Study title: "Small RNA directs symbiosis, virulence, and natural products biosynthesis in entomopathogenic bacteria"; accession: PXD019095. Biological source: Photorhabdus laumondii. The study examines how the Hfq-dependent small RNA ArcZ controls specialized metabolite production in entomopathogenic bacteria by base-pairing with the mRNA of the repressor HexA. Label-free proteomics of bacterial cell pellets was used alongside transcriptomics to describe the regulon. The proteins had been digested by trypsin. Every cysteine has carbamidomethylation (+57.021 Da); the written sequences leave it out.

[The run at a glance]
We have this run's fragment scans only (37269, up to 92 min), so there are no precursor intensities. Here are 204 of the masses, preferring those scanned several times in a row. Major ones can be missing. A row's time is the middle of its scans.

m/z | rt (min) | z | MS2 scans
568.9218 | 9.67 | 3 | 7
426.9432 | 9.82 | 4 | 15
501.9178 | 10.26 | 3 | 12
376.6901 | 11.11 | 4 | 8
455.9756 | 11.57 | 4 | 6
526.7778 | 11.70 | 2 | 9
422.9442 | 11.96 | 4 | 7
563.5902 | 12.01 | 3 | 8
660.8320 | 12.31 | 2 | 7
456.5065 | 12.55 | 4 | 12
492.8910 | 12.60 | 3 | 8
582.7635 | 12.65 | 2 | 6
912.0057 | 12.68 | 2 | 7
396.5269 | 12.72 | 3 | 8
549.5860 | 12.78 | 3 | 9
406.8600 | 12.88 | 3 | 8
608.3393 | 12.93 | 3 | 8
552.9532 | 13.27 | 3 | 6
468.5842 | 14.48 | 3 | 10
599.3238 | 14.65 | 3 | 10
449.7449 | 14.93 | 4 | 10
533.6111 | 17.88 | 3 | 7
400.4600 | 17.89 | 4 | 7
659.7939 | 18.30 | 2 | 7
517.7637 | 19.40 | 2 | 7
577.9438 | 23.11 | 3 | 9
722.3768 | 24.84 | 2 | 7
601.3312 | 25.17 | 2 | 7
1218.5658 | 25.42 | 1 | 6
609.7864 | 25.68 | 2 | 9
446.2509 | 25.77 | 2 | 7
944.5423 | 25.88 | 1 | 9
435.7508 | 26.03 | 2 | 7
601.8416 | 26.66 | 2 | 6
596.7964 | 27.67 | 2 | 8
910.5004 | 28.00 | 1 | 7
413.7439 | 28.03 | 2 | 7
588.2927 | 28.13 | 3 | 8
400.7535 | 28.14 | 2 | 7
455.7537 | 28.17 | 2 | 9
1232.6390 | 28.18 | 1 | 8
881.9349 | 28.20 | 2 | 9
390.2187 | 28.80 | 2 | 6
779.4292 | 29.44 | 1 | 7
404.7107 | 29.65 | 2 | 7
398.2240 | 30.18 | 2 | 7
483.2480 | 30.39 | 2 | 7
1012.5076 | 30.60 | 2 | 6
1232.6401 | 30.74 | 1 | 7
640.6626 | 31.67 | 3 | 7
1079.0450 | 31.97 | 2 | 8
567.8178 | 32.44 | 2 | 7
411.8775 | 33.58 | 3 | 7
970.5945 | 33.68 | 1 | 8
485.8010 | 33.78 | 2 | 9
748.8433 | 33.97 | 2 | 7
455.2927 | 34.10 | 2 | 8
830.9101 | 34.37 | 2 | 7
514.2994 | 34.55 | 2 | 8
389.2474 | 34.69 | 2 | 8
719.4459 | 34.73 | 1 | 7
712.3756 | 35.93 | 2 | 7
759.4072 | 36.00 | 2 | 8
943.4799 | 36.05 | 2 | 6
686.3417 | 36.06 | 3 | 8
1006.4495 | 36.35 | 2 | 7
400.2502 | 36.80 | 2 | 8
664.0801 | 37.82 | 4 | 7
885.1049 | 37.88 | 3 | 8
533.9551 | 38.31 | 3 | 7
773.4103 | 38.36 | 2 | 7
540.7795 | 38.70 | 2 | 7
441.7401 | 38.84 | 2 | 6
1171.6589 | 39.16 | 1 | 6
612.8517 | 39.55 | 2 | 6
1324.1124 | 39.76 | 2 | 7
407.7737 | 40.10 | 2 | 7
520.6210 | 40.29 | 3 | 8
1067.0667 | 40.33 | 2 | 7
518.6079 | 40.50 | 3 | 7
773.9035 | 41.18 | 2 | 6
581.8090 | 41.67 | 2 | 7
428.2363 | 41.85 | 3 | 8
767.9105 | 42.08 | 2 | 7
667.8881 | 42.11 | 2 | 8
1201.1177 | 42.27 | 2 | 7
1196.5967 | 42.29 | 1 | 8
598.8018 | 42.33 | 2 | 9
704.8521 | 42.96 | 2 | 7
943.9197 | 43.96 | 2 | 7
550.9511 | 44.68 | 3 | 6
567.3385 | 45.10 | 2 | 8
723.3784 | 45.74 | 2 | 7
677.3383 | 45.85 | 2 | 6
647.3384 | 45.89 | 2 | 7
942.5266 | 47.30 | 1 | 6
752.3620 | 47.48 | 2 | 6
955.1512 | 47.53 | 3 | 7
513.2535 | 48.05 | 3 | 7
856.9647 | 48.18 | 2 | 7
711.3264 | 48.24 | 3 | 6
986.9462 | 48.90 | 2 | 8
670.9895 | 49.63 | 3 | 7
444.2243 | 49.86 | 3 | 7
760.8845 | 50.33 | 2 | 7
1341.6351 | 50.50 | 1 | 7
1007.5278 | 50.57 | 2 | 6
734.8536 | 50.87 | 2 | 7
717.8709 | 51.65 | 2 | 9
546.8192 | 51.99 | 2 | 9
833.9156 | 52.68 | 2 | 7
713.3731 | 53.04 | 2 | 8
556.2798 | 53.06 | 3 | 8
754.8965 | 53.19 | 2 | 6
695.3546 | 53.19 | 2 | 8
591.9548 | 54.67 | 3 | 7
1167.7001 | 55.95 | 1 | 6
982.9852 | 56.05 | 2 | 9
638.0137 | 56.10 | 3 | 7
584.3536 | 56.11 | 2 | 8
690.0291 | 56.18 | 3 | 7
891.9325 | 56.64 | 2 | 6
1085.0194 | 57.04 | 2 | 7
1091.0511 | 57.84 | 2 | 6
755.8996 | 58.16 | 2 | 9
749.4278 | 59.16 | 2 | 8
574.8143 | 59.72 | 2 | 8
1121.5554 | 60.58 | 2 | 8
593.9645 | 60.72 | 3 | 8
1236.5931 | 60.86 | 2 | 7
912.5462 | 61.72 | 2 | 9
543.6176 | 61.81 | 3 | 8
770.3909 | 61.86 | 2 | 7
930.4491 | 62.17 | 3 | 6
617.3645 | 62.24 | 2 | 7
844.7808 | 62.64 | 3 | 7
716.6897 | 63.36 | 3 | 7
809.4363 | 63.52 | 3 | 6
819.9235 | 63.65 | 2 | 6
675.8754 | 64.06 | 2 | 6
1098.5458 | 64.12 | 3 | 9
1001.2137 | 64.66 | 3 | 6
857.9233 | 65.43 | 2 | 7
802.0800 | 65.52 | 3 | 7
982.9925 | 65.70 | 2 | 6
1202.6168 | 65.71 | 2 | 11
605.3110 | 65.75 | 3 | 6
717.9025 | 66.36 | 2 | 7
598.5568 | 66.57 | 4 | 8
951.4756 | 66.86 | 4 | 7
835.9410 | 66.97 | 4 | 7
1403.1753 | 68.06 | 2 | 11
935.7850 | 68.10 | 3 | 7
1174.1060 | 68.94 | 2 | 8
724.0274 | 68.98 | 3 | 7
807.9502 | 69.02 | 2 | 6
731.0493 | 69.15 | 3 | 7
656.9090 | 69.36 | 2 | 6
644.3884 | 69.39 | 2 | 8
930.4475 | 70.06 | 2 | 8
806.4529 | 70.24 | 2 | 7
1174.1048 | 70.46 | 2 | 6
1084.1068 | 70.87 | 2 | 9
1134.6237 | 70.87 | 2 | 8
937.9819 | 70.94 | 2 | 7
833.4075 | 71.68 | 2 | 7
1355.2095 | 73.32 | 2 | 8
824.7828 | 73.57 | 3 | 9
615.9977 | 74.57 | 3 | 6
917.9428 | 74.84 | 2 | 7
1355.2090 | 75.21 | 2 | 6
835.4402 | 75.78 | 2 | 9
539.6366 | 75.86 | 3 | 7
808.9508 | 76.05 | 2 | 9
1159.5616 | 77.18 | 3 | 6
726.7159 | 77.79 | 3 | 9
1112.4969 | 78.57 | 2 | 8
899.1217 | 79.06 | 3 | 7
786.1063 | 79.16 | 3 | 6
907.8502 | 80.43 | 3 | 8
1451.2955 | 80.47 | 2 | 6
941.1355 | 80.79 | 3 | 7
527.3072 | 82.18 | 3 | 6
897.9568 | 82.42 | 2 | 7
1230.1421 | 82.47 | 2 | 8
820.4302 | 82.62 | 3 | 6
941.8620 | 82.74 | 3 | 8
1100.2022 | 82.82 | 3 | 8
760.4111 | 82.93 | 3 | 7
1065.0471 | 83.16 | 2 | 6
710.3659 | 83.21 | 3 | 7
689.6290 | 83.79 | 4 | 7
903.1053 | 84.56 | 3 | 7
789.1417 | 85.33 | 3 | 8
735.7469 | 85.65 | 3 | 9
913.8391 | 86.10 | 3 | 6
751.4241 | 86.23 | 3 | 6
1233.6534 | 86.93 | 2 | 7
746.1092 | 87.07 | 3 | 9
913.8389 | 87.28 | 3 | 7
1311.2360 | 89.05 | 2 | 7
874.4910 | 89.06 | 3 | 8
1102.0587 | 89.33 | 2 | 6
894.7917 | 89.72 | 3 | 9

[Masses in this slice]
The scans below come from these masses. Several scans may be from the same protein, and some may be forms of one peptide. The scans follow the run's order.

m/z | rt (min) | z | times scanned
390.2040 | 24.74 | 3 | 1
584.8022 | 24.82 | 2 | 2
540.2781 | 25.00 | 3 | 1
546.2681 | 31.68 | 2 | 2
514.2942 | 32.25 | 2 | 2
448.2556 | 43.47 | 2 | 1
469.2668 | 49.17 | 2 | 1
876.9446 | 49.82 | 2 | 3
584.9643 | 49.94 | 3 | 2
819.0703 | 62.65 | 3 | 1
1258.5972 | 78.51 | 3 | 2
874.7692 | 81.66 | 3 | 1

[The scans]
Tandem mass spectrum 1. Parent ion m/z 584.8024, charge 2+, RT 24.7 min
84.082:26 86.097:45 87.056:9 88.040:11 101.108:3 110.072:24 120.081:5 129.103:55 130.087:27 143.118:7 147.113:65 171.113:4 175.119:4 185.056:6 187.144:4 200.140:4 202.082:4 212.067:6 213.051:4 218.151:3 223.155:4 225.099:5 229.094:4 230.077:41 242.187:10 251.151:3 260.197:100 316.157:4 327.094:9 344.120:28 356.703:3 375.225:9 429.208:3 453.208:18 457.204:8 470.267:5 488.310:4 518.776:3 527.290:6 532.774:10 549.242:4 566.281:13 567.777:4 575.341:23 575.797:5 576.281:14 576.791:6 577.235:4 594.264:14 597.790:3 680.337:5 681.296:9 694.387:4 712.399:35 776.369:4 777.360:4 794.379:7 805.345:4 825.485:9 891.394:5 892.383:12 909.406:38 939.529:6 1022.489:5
Assignment: DNNLHSLDLK
Match probability: 0.99
Not ruled out: none in contention
From: Outer membrane protein W (ompW, A0A6L9JUT0)
Fragment annotation: 147.113 = y(1), 260.197 = y(2), 375.225 = y(3), 488.310 = y(4), 575.341 = y(5), 712.399 = y(6), 356.703 = y(6)++, 825.485 = y(7), 939.529 = y(8), 470.267 = y(8)++, 527.290 = y(9)++, 230.077 = b(2), 344.120 = b(3), 457.204 = b(4), 594.264 = b(5), 681.296 = b(6), 794.379 = b(7), 909.406 = b(8), 1022.489 = b(9), 129.103 = y(1)-H2O, 130.087 = y(1)-NH3, 242.187 = y(2)-H2O, 694.387 = y(6)-H2O, 518.776 = y(9)-NH3++, 212.067 = b(2)-H2O, 213.051 = b(2)-NH3, 327.094 = b(3)-NH3, 577.235 = b(5)-NH3, 776.369 = b(7)-H2O, 777.360 = b(7)-NH3, 891.394 = b(8)-H2O, 892.383 = b(8)-NH3, 88.040 = a(1), 202.082 = a(2), 429.208 = a(4), 575.797 = parent-H2O++, 223.155 = internal-LH-CO, 225.099 = internal-HS, 229.094 = internal-NN, 251.151 = internal-LH, 453.208 = internal-HSLD, 84.082 = imm(K-NH3), 86.097 = imm(L/I), 87.056 = imm(N), 101.108 = imm(K), 110.072 = imm(H)

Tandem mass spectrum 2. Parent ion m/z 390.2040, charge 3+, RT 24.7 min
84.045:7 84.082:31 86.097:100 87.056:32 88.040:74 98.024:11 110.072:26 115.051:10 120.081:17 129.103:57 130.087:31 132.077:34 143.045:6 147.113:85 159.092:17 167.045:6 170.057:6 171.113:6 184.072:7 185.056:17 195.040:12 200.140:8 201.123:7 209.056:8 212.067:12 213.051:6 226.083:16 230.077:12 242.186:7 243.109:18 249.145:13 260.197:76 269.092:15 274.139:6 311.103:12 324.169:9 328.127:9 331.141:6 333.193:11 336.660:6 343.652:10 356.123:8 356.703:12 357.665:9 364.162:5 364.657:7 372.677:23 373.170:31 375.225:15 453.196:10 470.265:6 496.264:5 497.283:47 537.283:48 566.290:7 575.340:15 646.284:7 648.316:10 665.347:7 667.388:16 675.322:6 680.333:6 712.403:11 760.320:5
Same neutral mass as scan 1, at another charge and at about the same time. The peaks in common include scan 1's b(2), y(1), y(2), y(3), y(5), y(6), y(6)++ and y(8)++.
Assignment: DNNLHSLDLK
Match probability: 0.99
Not ruled out: none in contention
From: Outer membrane protein W (ompW, A0A6L9JUT0)
Fragment annotation: 147.113 = y(1), 260.197 = y(2), 375.225 = y(3), 575.340 = y(5), 712.403 = y(6), 356.703 = y(6)++, 470.265 = y(8)++, 230.077 = b(2), 129.103 = y(1)-H2O, 130.087 = y(1)-NH3, 242.186 = y(2)-H2O, 212.067 = b(2)-H2O, 213.051 = b(2)-NH3, 88.040 = a(1), 201.123 = internal-SL, 84.082 = imm(K-NH3), 86.097 = imm(L/I), 87.056 = imm(N), 110.072 = imm(H)

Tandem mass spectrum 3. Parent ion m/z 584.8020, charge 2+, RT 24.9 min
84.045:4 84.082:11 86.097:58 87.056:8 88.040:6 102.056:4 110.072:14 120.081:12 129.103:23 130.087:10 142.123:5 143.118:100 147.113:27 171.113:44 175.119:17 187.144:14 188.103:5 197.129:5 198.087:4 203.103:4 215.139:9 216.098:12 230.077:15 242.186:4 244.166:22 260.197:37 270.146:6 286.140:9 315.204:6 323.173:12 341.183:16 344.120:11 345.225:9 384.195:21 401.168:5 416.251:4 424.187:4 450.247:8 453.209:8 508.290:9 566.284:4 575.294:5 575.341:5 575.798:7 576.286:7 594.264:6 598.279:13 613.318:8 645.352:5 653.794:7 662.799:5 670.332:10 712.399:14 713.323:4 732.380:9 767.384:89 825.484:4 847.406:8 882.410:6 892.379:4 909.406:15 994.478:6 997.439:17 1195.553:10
The same neutral mass as scan 2, in a different charge state and at about the same time. Recurring here: scan 2's b(2), y(1), y(2), y(5) and y(6).
Assignment: DNNLHSLDLK
Match probability: 0.99
Not ruled out: none in contention
From: Outer membrane protein W (ompW, A0A6L9JUT0)
Fragment annotation: 147.113 = y(1), 260.197 = y(2), 575.341 = y(5), 712.399 = y(6), 825.484 = y(7), 230.077 = b(2), 344.120 = b(3), 594.264 = b(5), 909.406 = b(8), 129.103 = y(1)-H2O, 130.087 = y(1)-NH3, 242.186 = y(2)-H2O, 892.379 = b(8)-NH3, 88.040 = a(1), 575.798 = parent-H2O++, 576.286 = parent-NH3++, 453.209 = internal-HSLD, 84.082 = imm(K-NH3), 86.097 = imm(L/I), 87.056 = imm(N), 110.072 = imm(H)

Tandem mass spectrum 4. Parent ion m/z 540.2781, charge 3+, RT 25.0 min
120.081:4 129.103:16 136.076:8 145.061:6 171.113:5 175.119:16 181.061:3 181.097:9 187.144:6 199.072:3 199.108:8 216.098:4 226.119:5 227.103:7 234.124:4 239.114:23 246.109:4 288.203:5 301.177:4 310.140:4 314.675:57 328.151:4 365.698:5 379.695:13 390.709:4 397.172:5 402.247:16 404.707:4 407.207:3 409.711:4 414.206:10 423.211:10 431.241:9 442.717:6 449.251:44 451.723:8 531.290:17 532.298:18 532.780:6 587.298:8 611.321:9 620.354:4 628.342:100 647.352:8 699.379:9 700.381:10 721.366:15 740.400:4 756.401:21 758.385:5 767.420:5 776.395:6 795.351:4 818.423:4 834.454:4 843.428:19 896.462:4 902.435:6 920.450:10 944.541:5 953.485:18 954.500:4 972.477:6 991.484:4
Assignment: HTPLPTESGAPELNR
Match probability: 0.99
Not ruled out: none in contention
From: Cell filamentation protein Fic (GPY51_07805, A0A6L9JHW0)
Fragment annotation: 175.119 = y(1), 402.247 = y(3), 531.290 = y(4), 628.342 = y(5), 314.675 = y(5)++, 699.379 = y(6), 756.401 = y(7), 843.428 = y(8), 972.477 = y(9), 239.114 = b(2), 449.251 = b(4), 647.352 = b(6), 776.395 = b(7), 920.450 = b(9), 991.484 = b(10), 611.321 = y(5)-NH3, 431.241 = b(4)-H2O, 758.385 = b(7)-H2O, 379.695 = b(7)-H2O++, 423.211 = b(8)-H2O++, 902.435 = b(9)-H2O, 451.723 = b(9)-H2O++, 145.061 = internal-SG, 171.113 = internal-TP-CO, 181.097 = internal-TP-H2O, 199.108 = internal-TP, 216.098 = internal-SGA, 226.119 = internal-GAP, 227.103 = internal-PE, 310.140 = internal-PTE-H2O, 328.151 = internal-PTE

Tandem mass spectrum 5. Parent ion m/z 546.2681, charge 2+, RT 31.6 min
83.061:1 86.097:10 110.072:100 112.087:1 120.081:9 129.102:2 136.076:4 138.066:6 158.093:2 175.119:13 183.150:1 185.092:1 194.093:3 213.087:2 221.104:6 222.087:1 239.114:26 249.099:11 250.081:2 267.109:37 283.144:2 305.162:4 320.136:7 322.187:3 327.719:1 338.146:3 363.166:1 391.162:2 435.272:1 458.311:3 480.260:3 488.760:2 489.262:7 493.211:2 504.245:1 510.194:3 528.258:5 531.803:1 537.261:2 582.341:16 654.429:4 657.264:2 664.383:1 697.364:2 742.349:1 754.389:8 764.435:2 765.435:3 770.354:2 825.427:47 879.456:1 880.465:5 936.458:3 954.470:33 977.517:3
Assignment: HEAGDFIFR
Match probability: 0.99
Not ruled out: none in contention
From: Outer membrane protein W (ompW, A0A6L9JUT0)
Fragment annotation: 175.119 = y(1), 322.187 = y(2), 435.272 = y(3), 582.341 = y(4), 697.364 = y(5), 754.389 = y(6), 825.427 = y(7), 954.470 = y(8), 267.109 = b(2), 338.146 = b(3), 510.194 = b(5), 657.264 = b(6), 770.354 = b(7), 158.093 = y(1)-NH3, 305.162 = y(2)-NH3, 936.458 = y(8)-H2O, 249.099 = b(2)-H2O, 320.136 = b(3)-H2O, 239.114 = a(2), 742.349 = a(7), 537.261 = parent-H2O++, 391.162 = internal-AGDF, 86.097 = imm(L/I), 110.072 = imm(H), 112.087 = imm(R-NH3), 120.081 = imm(F)

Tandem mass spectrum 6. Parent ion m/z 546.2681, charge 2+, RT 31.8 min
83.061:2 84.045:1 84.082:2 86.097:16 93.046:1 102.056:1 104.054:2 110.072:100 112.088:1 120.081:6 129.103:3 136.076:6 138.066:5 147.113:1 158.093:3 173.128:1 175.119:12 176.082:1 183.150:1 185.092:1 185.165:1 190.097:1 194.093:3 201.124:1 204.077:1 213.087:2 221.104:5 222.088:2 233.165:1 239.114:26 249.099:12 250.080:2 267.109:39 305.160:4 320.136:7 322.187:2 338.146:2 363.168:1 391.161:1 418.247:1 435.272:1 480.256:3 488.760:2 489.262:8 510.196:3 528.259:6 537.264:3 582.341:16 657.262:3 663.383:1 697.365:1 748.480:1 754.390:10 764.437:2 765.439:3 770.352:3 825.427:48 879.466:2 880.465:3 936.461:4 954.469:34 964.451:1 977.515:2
The same precursor as scan 5 and at about the same time. The peaks in common include scan 5's y(1), y(2), y(3), y(4), y(5), y(6), y(7) and y(8).
Assignment: HEAGDFIFR
Match probability: 0.99
Not ruled out: none in contention
From: Outer membrane protein W (ompW, A0A6L9JUT0)
Fragment annotation: 175.119 = y(1), 322.187 = y(2), 435.272 = y(3), 582.341 = y(4), 697.365 = y(5), 754.390 = y(6), 825.427 = y(7), 954.469 = y(8), 267.109 = b(2), 338.146 = b(3), 510.196 = b(5), 657.262 = b(6), 770.352 = b(7), 158.093 = y(1)-NH3, 305.160 = y(2)-NH3, 418.247 = y(3)-NH3, 936.461 = y(8)-H2O, 249.099 = b(2)-H2O, 320.136 = b(3)-H2O, 239.114 = a(2), 537.264 = parent-H2O++, 391.161 = internal-AGDF, 84.045 = imm(E-H2O), 86.097 = imm(L/I), 102.056 = imm(E), 110.072 = imm(H), 112.088 = imm(R-NH3), 120.081 = imm(F)

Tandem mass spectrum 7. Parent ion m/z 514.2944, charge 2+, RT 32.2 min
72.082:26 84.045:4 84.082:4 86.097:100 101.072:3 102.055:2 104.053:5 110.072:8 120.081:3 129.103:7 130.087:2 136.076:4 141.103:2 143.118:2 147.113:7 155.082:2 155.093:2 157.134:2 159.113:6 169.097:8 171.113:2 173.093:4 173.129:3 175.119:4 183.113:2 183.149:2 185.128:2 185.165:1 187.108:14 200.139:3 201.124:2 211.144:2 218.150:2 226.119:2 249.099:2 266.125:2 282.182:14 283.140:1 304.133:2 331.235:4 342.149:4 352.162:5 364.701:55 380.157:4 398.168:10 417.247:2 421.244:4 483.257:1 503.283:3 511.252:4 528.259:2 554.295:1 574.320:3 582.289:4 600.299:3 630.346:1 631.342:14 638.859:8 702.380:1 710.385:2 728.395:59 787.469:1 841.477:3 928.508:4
Assignment: VSLPGAGDIAK
Match probability: 0.99
Not ruled out: none in contention
From: Outer membrane protein W (ompW, A0A6L9JUT0)
Fragment annotation: 147.113 = y(1), 218.150 = y(2), 331.235 = y(3), 503.283 = y(5), 574.320 = y(6), 631.342 = y(7), 728.395 = y(8), 364.701 = y(8)++, 841.477 = y(9), 421.244 = y(9)++, 928.508 = y(10), 187.108 = b(2), 129.103 = y(1)-H2O, 130.087 = y(1)-NH3, 200.139 = y(2)-H2O, 201.124 = y(2)-NH3, 710.385 = y(8)-H2O, 169.097 = b(2)-H2O, 282.182 = b(3)-H2O, 159.113 = a(2), 155.082 = internal-PG, 157.134 = internal-IA-CO, 183.149 = internal-LP-CO, 185.128 = internal-IA, 211.144 = internal-LP, 226.119 = internal-PGA, 283.140 = internal-PGAG, 398.168 = internal-PGAGD, 511.252 = internal-PGAGDI, 72.082 = imm(V), 84.082 = imm(K-NH3), 86.097 = imm(L/I)

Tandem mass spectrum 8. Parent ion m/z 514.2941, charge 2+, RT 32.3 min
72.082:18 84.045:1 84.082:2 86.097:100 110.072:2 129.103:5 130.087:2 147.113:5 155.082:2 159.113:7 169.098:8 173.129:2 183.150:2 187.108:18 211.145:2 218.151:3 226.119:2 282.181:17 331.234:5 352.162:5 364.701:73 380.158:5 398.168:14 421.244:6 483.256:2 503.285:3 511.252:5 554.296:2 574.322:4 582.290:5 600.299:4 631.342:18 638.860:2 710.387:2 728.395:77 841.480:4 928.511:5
The same precursor as scan 7 and at about the same time. Recurring here: scan 7's y(5), y(6), y(7), y(8), y(8)++, y(9), y(9)++ and y(10).
Assignment: VSLPGAGDIAK
Match probability: 0.99
Not ruled out: none in contention
From: Outer membrane protein W (ompW, A0A6L9JUT0)
Fragment annotation: 147.113 = y(1), 218.151 = y(2), 331.234 = y(3), 503.285 = y(5), 574.322 = y(6), 631.342 = y(7), 728.395 = y(8), 364.701 = y(8)++, 841.480 = y(9), 421.244 = y(9)++, 928.511 = y(10), 187.108 = b(2), 129.103 = y(1)-H2O, 130.087 = y(1)-NH3, 710.387 = y(8)-H2O, 169.098 = b(2)-H2O, 282.181 = b(3)-H2O, 159.113 = a(2), 155.082 = internal-PG, 183.150 = internal-LP-CO, 211.145 = internal-LP, 226.119 = internal-PGA, 398.168 = internal-PGAGD, 511.252 = internal-PGAGDI, 72.082 = imm(V), 84.082 = imm(K-NH3), 86.097 = imm(L/I)

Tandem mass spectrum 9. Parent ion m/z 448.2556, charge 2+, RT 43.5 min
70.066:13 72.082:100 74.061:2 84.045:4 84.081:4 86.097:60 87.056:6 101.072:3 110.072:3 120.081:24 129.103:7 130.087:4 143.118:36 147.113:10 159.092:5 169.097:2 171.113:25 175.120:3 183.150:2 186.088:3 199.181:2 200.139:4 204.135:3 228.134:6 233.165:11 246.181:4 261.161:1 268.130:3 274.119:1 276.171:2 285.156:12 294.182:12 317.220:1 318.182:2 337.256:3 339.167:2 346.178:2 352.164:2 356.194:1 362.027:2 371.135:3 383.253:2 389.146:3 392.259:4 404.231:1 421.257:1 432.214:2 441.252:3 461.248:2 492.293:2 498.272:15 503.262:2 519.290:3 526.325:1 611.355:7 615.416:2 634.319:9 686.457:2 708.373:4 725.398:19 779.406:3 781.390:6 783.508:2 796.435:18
Assignment: VANLGFFK
Match probability: 0.99
Not ruled out: none in contention
From: Cell filamentation protein Fic (GPY51_07805, A0A6L9JHW0)
Fragment annotation: 147.113 = y(1), 294.182 = y(2), 441.252 = y(3), 498.272 = y(4), 611.355 = y(5), 725.398 = y(6), 796.435 = y(7), 171.113 = b(2), 285.156 = b(3), 129.103 = y(1)-H2O, 130.087 = y(1)-NH3, 276.171 = y(2)-H2O, 708.373 = y(6)-NH3, 779.406 = y(7)-NH3, 268.130 = b(3)-NH3, 143.118 = a(2), 186.088 = internal-AN, 200.139 = internal-NL-CO, 228.134 = internal-NL, 318.182 = internal-LGF, 352.164 = internal-GFF, 356.194 = internal-ANLG, 72.082 = imm(V), 84.081 = imm(K-NH3), 86.097 = imm(L/I), 87.056 = imm(N), 120.081 = imm(F)

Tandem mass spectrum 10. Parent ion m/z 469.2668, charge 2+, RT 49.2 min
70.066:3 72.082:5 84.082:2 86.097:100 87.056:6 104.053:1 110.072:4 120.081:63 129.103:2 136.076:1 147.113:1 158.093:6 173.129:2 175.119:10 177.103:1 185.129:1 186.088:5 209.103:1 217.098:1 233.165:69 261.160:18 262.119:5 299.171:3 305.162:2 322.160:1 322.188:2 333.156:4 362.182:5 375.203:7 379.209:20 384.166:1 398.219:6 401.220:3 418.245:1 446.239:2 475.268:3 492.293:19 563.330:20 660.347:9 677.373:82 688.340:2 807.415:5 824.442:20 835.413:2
Assignment: LFNALGFR
Match probability: 0.99
Not ruled out: none in contention
From: Cell filamentation protein Fic (GPY51_07805, A0A6L9JHW0)
Fragment annotation: 175.119 = y(1), 322.188 = y(2), 379.209 = y(3), 492.293 = y(4), 563.330 = y(5), 677.373 = y(6), 824.442 = y(7), 261.160 = b(2), 375.203 = b(3), 446.239 = b(4), 158.093 = y(1)-NH3, 305.162 = y(2)-NH3, 362.182 = y(3)-NH3, 475.268 = y(4)-NH3, 660.347 = y(6)-NH3, 807.415 = y(7)-NH3, 233.165 = a(2), 418.245 = a(4), 185.129 = internal-AL, 186.088 = internal-NA, 262.119 = internal-FN, 299.171 = internal-NAL, 333.156 = internal-FNA, 86.097 = imm(L/I), 87.056 = imm(N), 120.081 = imm(F)

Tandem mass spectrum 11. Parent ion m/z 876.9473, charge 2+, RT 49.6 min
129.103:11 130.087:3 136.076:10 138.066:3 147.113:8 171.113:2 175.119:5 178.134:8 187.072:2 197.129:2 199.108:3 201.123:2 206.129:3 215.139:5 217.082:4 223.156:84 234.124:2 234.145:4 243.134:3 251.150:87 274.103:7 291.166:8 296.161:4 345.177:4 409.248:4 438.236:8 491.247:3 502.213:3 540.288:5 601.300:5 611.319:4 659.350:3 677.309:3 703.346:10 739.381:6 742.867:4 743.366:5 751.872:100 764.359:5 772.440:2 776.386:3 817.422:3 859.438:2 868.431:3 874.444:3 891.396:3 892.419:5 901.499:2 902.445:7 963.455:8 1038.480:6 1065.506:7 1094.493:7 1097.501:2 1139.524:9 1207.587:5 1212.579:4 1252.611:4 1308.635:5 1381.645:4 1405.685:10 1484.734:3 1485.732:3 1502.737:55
Assignment: HLPPTLMAQYYFGSK
Match probability: 0.99
Not ruled out: none in contention
From: Outer membrane protein W (ompW, A0A6L9JUT0)
Fragment annotation: 147.113 = y(1), 234.145 = y(2), 291.166 = y(3), 438.236 = y(4), 601.300 = y(5), 764.359 = y(6), 892.419 = y(7), 963.455 = y(8), 1094.493 = y(9), 1207.587 = y(10), 1308.635 = y(11), 1405.685 = y(12), 703.346 = y(12)++, 1502.737 = y(13), 751.872 = y(13)++, 251.150 = b(2), 129.103 = y(1)-H2O, 130.087 = y(1)-NH3, 1484.734 = y(13)-H2O, 742.867 = y(13)-H2O++, 743.366 = y(13)-NH3++, 223.156 = a(2), 868.431 = parent-NH3++, 171.113 = internal-PT-CO, 197.129 = internal-TL-H2O, 199.108 = internal-PT, 215.139 = internal-TL, 296.161 = internal-PPT, 409.248 = internal-LPPT, 540.288 = internal-PPTLM, 611.319 = internal-PPTLMA, 136.076 = imm(Y), 1485.732 = y(13)-H2O isotope

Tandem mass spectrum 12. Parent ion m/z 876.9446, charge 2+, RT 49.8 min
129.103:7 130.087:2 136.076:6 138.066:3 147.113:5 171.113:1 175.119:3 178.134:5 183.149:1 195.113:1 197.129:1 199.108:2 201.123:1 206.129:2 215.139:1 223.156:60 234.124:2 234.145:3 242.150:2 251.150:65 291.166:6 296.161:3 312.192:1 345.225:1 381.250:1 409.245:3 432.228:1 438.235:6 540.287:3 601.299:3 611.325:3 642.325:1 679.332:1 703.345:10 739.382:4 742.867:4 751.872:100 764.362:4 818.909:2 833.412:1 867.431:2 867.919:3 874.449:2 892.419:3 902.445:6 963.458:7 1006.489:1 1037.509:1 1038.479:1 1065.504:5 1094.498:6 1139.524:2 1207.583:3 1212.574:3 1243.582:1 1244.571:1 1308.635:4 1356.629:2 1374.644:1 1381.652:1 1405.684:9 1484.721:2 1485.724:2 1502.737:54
The same precursor as scan 11 and at about the same time. Recurring here: that scan's y(8), y(9), y(10), y(11), y(12), y(12)++, y(13) and y(13)++.
Assignment: HLPPTLMAQYYFGSK
Match probability: 0.99
Not ruled out: none in contention
From: Outer membrane protein W (ompW, A0A6L9JUT0)
Fragment annotation: 147.113 = y(1), 234.145 = y(2), 291.166 = y(3), 438.235 = y(4), 601.299 = y(5), 764.362 = y(6), 892.419 = y(7), 963.458 = y(8), 1094.498 = y(9), 1207.583 = y(10), 1308.635 = y(11), 1405.684 = y(12), 703.345 = y(12)++, 1502.737 = y(13), 751.872 = y(13)++, 251.150 = b(2), 129.103 = y(1)-H2O, 130.087 = y(1)-NH3, 1484.721 = y(13)-H2O, 742.867 = y(13)-H2O++, 223.156 = a(2), 171.113 = internal-PT-CO, 195.113 = internal-PP, 197.129 = internal-TL-H2O, 199.108 = internal-PT, 215.139 = internal-TL, 296.161 = internal-PPT, 312.192 = internal-PTL, 409.245 = internal-LPPT, 540.287 = internal-PPTLM, 611.325 = internal-PPTLMA, 642.325 = internal-PTLMAQ, 136.076 = imm(Y), 1485.724 = y(13)-H2O isotope

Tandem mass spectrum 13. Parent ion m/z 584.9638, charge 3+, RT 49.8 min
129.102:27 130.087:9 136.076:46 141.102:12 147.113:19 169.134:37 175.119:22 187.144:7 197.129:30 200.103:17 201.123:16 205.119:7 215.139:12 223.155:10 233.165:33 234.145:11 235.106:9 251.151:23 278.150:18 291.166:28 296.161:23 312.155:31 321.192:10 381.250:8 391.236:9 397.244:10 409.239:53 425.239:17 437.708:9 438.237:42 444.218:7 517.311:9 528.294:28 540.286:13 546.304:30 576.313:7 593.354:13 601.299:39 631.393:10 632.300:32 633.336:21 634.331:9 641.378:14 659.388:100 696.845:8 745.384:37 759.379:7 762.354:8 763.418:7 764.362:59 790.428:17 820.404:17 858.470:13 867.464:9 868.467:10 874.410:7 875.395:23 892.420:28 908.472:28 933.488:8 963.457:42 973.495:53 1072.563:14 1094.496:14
Same neutral mass as scan 12, at another charge and at about the same time. Recurring here: that scan's y(2), y(3), y(4), y(5), y(6), y(7), y(8) and y(9).
Assignment: HLPPTLMAQYYFGSK
Match probability: 0.99
Not ruled out: none in contention
From: Outer membrane protein W (ompW, A0A6L9JUT0)
Fragment annotation: 147.113 = y(1), 234.145 = y(2), 291.166 = y(3), 438.237 = y(4), 601.299 = y(5), 764.362 = y(6), 892.420 = y(7), 963.457 = y(8), 1094.496 = y(9), 251.151 = b(2), 546.304 = b(5), 659.388 = b(6), 790.428 = b(7), 129.102 = y(1)-H2O, 130.087 = y(1)-NH3, 874.410 = y(7)-H2O, 875.395 = y(7)-NH3, 437.708 = y(7)-H2O++, 528.294 = b(5)-H2O, 641.378 = b(6)-H2O, 321.192 = b(6)-H2O++, 223.155 = a(2), 631.393 = a(6), 187.144 = internal-TL-CO, 197.129 = internal-TL-H2O, 200.103 = internal-AQ, 215.139 = internal-TL, 278.150 = internal-PPT-H2O, 296.161 = internal-PPT, 409.239 = internal-LPPT, 540.286 = internal-PPTLM, 136.076 = imm(Y)

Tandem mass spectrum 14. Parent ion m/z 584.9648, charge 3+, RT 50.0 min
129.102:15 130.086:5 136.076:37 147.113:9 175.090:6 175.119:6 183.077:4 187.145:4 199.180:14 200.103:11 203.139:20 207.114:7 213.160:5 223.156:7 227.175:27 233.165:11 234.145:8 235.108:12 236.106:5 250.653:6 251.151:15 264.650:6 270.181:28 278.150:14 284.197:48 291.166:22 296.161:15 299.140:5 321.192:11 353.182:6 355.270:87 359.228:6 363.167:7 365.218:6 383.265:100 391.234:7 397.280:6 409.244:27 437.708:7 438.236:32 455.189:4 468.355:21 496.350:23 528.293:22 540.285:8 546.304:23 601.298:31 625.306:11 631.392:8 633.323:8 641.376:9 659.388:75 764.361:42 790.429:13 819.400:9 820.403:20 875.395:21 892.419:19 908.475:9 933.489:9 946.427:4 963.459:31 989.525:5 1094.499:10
The same neutral mass as scan 12, in a different charge state and at about the same time. Shared peaks include that scan's y(2), y(3), y(4), y(5), y(6), y(7), y(8) and y(9).
Assignment: HLPPTLMAQYYFGSK
Match probability: 0.99
Not ruled out: none in contention
From: Outer membrane protein W (ompW, A0A6L9JUT0)
Fragment annotation: 147.113 = y(1), 234.145 = y(2), 291.166 = y(3), 438.236 = y(4), 601.298 = y(5), 764.361 = y(6), 892.419 = y(7), 963.459 = y(8), 1094.499 = y(9), 251.151 = b(2), 546.304 = b(5), 659.388 = b(6), 790.429 = b(7), 989.525 = b(9), 129.102 = y(1)-H2O, 130.086 = y(1)-NH3, 875.395 = y(7)-NH3, 437.708 = y(7)-H2O++, 946.427 = y(8)-NH3, 528.293 = b(5)-H2O, 264.650 = b(5)-H2O++, 641.376 = b(6)-H2O, 321.192 = b(6)-H2O++, 223.156 = a(2), 631.392 = a(6), 200.103 = internal-AQ, 278.150 = internal-PPT-H2O, 296.161 = internal-PPT, 363.167 = internal-AQY, 409.244 = internal-LPPT, 455.189 = internal-QYY, 540.285 = internal-PPTLM, 136.076 = imm(Y)

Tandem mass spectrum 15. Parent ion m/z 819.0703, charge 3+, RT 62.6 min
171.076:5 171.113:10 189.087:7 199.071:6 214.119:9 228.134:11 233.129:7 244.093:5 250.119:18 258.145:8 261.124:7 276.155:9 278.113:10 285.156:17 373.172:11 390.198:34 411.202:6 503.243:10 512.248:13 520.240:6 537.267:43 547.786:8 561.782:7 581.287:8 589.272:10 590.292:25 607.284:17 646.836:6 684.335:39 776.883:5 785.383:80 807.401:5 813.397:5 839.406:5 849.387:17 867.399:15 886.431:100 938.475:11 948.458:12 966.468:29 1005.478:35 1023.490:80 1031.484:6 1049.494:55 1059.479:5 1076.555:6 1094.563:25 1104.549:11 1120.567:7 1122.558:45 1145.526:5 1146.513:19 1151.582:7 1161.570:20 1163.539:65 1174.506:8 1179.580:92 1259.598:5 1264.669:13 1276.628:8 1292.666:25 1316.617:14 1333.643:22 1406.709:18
Assignment: ESSFRPYVGVGLNYTTFFNEK
Match probability: 0.99
Not ruled out: none in contention
From: Outer membrane protein W (ompW, A0A6L9JUT0)
Fragment annotation: 276.155 = y(2), 390.198 = y(3), 537.267 = y(4), 684.335 = y(5), 785.383 = y(6), 886.431 = y(7), 1049.494 = y(8), 1163.539 = y(9), 1276.628 = y(10), 1333.643 = y(11), 1076.555 = y(18)++, 607.284 = b(5), 867.399 = b(7), 966.468 = b(8), 1023.490 = b(9), 512.248 = b(9)++, 1122.558 = b(10), 561.782 = b(10)++, 1179.580 = b(11), 590.292 = b(11)++, 1292.666 = b(12), 646.836 = b(12)++, 1406.709 = b(13), 258.145 = y(2)-H2O, 373.172 = y(3)-NH3, 520.240 = y(4)-NH3, 1031.484 = y(8)-H2O, 1145.526 = y(9)-H2O, 1146.513 = y(9)-NH3, 1259.598 = y(10)-NH3, 1316.617 = y(11)-NH3, 199.071 = b(2)-H2O, 589.272 = b(5)-H2O, 849.387 = b(7)-H2O, 948.458 = b(8)-H2O, 1005.478 = b(9)-H2O, 503.243 = b(9)-H2O++, 1104.549 = b(10)-H2O, 1161.570 = b(11)-H2O, 581.287 = b(11)-H2O++, 776.883 = b(14)-NH3++, 189.087 = a(2), 839.406 = a(7), 938.475 = a(8), 1094.563 = a(10), 1151.582 = a(11), 1264.669 = a(12), 813.397 = parent-NH3+++, 171.113 = internal-GL, 214.119 = internal-GVG, 228.134 = internal-LN, 233.129 = internal-PY-CO, 244.093 = internal-NE, 250.119 = internal-NY-CO, 261.124 = internal-PY, 278.113 = internal-NY, 285.156 = internal-GLN

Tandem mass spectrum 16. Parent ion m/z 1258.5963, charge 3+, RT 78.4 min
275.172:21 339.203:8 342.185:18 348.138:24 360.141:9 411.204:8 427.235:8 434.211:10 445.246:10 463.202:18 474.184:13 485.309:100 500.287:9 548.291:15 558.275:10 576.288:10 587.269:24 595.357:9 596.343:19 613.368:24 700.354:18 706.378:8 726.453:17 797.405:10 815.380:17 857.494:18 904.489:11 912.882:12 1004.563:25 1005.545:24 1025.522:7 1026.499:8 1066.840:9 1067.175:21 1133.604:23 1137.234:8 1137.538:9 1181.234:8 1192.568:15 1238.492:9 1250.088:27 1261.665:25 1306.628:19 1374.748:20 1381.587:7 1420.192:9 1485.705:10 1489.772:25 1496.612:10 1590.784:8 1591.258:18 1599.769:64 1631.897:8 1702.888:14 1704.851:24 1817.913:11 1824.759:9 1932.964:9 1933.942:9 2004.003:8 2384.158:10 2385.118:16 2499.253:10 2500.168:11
Assignment: unassigned

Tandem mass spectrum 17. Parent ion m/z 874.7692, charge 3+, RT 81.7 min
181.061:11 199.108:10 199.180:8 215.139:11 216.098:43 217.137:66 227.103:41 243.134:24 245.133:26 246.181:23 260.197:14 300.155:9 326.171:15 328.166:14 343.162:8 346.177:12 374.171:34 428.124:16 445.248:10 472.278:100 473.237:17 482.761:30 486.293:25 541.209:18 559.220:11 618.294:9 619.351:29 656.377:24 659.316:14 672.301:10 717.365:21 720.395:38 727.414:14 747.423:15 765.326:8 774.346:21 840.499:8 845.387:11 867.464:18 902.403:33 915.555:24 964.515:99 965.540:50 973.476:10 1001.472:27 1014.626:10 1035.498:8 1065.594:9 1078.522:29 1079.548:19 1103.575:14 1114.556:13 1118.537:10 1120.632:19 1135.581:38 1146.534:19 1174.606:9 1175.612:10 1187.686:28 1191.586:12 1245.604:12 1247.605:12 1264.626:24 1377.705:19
Assignment: MLPEFVWDAGVLEGNPFTFPEVK
Match probability: 0.99
Not ruled out: none in contention
From: Cell filamentation protein Fic (GPY51_07805, A0A6L9JHW0)
Fragment annotation: 246.181 = y(2), 472.278 = y(4), 619.351 = y(5), 720.395 = y(6), 867.464 = y(7), 964.515 = y(8), 482.761 = y(8)++, 1135.581 = y(10), 1264.626 = y(11), 1377.705 = y(12), 245.133 = b(2), 618.294 = b(5), 717.365 = b(6), 1146.534 = b(10), 1245.604 = b(11), 1247.605 = y(11)-NH3, 217.137 = a(2), 1118.537 = a(10), 199.108 = internal-PE-CO, 215.139 = internal-LE-CO, 227.103 = internal-PE, 243.134 = internal-LE, 300.155 = internal-LEG, 326.171 = internal-PEV, 328.166 = internal-PFT-H2O, 343.162 = internal-DAGV, 346.177 = internal-PFT, 374.171 = internal-PEF, 473.237 = internal-PEFV, 659.316 = internal-PEFVW, 774.346 = internal-PEFVWD

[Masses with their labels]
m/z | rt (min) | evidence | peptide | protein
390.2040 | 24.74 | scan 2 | DNNLHSLDLK | ompW
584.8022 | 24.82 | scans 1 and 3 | DNNLHSLDLK | ompW
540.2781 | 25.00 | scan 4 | HTPLPTESGAPELNR | Cell filamentation protein Fic (A0A6L9JHW0)
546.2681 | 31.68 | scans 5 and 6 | HEAGDFIFR | ompW
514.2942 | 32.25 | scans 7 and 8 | VSLPGAGDIAK | ompW
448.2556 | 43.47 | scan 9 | VANLGFFK | Cell filamentation protein Fic (A0A6L9JHW0)
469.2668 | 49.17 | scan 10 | LFNALGFR | Cell filamentation protein Fic (A0A6L9JHW0)
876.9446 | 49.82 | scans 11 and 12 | HLPPTLMAQYYFGSK | ompW
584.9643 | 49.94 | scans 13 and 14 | HLPPTLMAQYYFGSK | ompW
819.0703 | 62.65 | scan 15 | ESSFRPYVGVGLNYTTFFNEK | ompW
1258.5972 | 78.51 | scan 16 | no label | -
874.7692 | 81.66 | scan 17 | MLPEFVWDAGVLEGNPFTFPEVK | Cell filamentation protein Fic (A0A6L9JHW0)

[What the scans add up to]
- Scans 1, 2, 3, 5, 6, 7, 8, 11, 12, 13, 14 and 15: 5 peptides of Outer membrane protein W (ompW, A0A6L9JUT0). These scans cover residues 22-30, 85-95, 98-133 and 142-151 of its 213 residues.
- Scans 4, 9, 10 and 17: 4 peptides of Cell filamentation protein Fic (GPY51_07805, A0A6L9JHW0). These scans cover residues 3-10, 35-57, 141-155 and 248-255 of its 255 residues.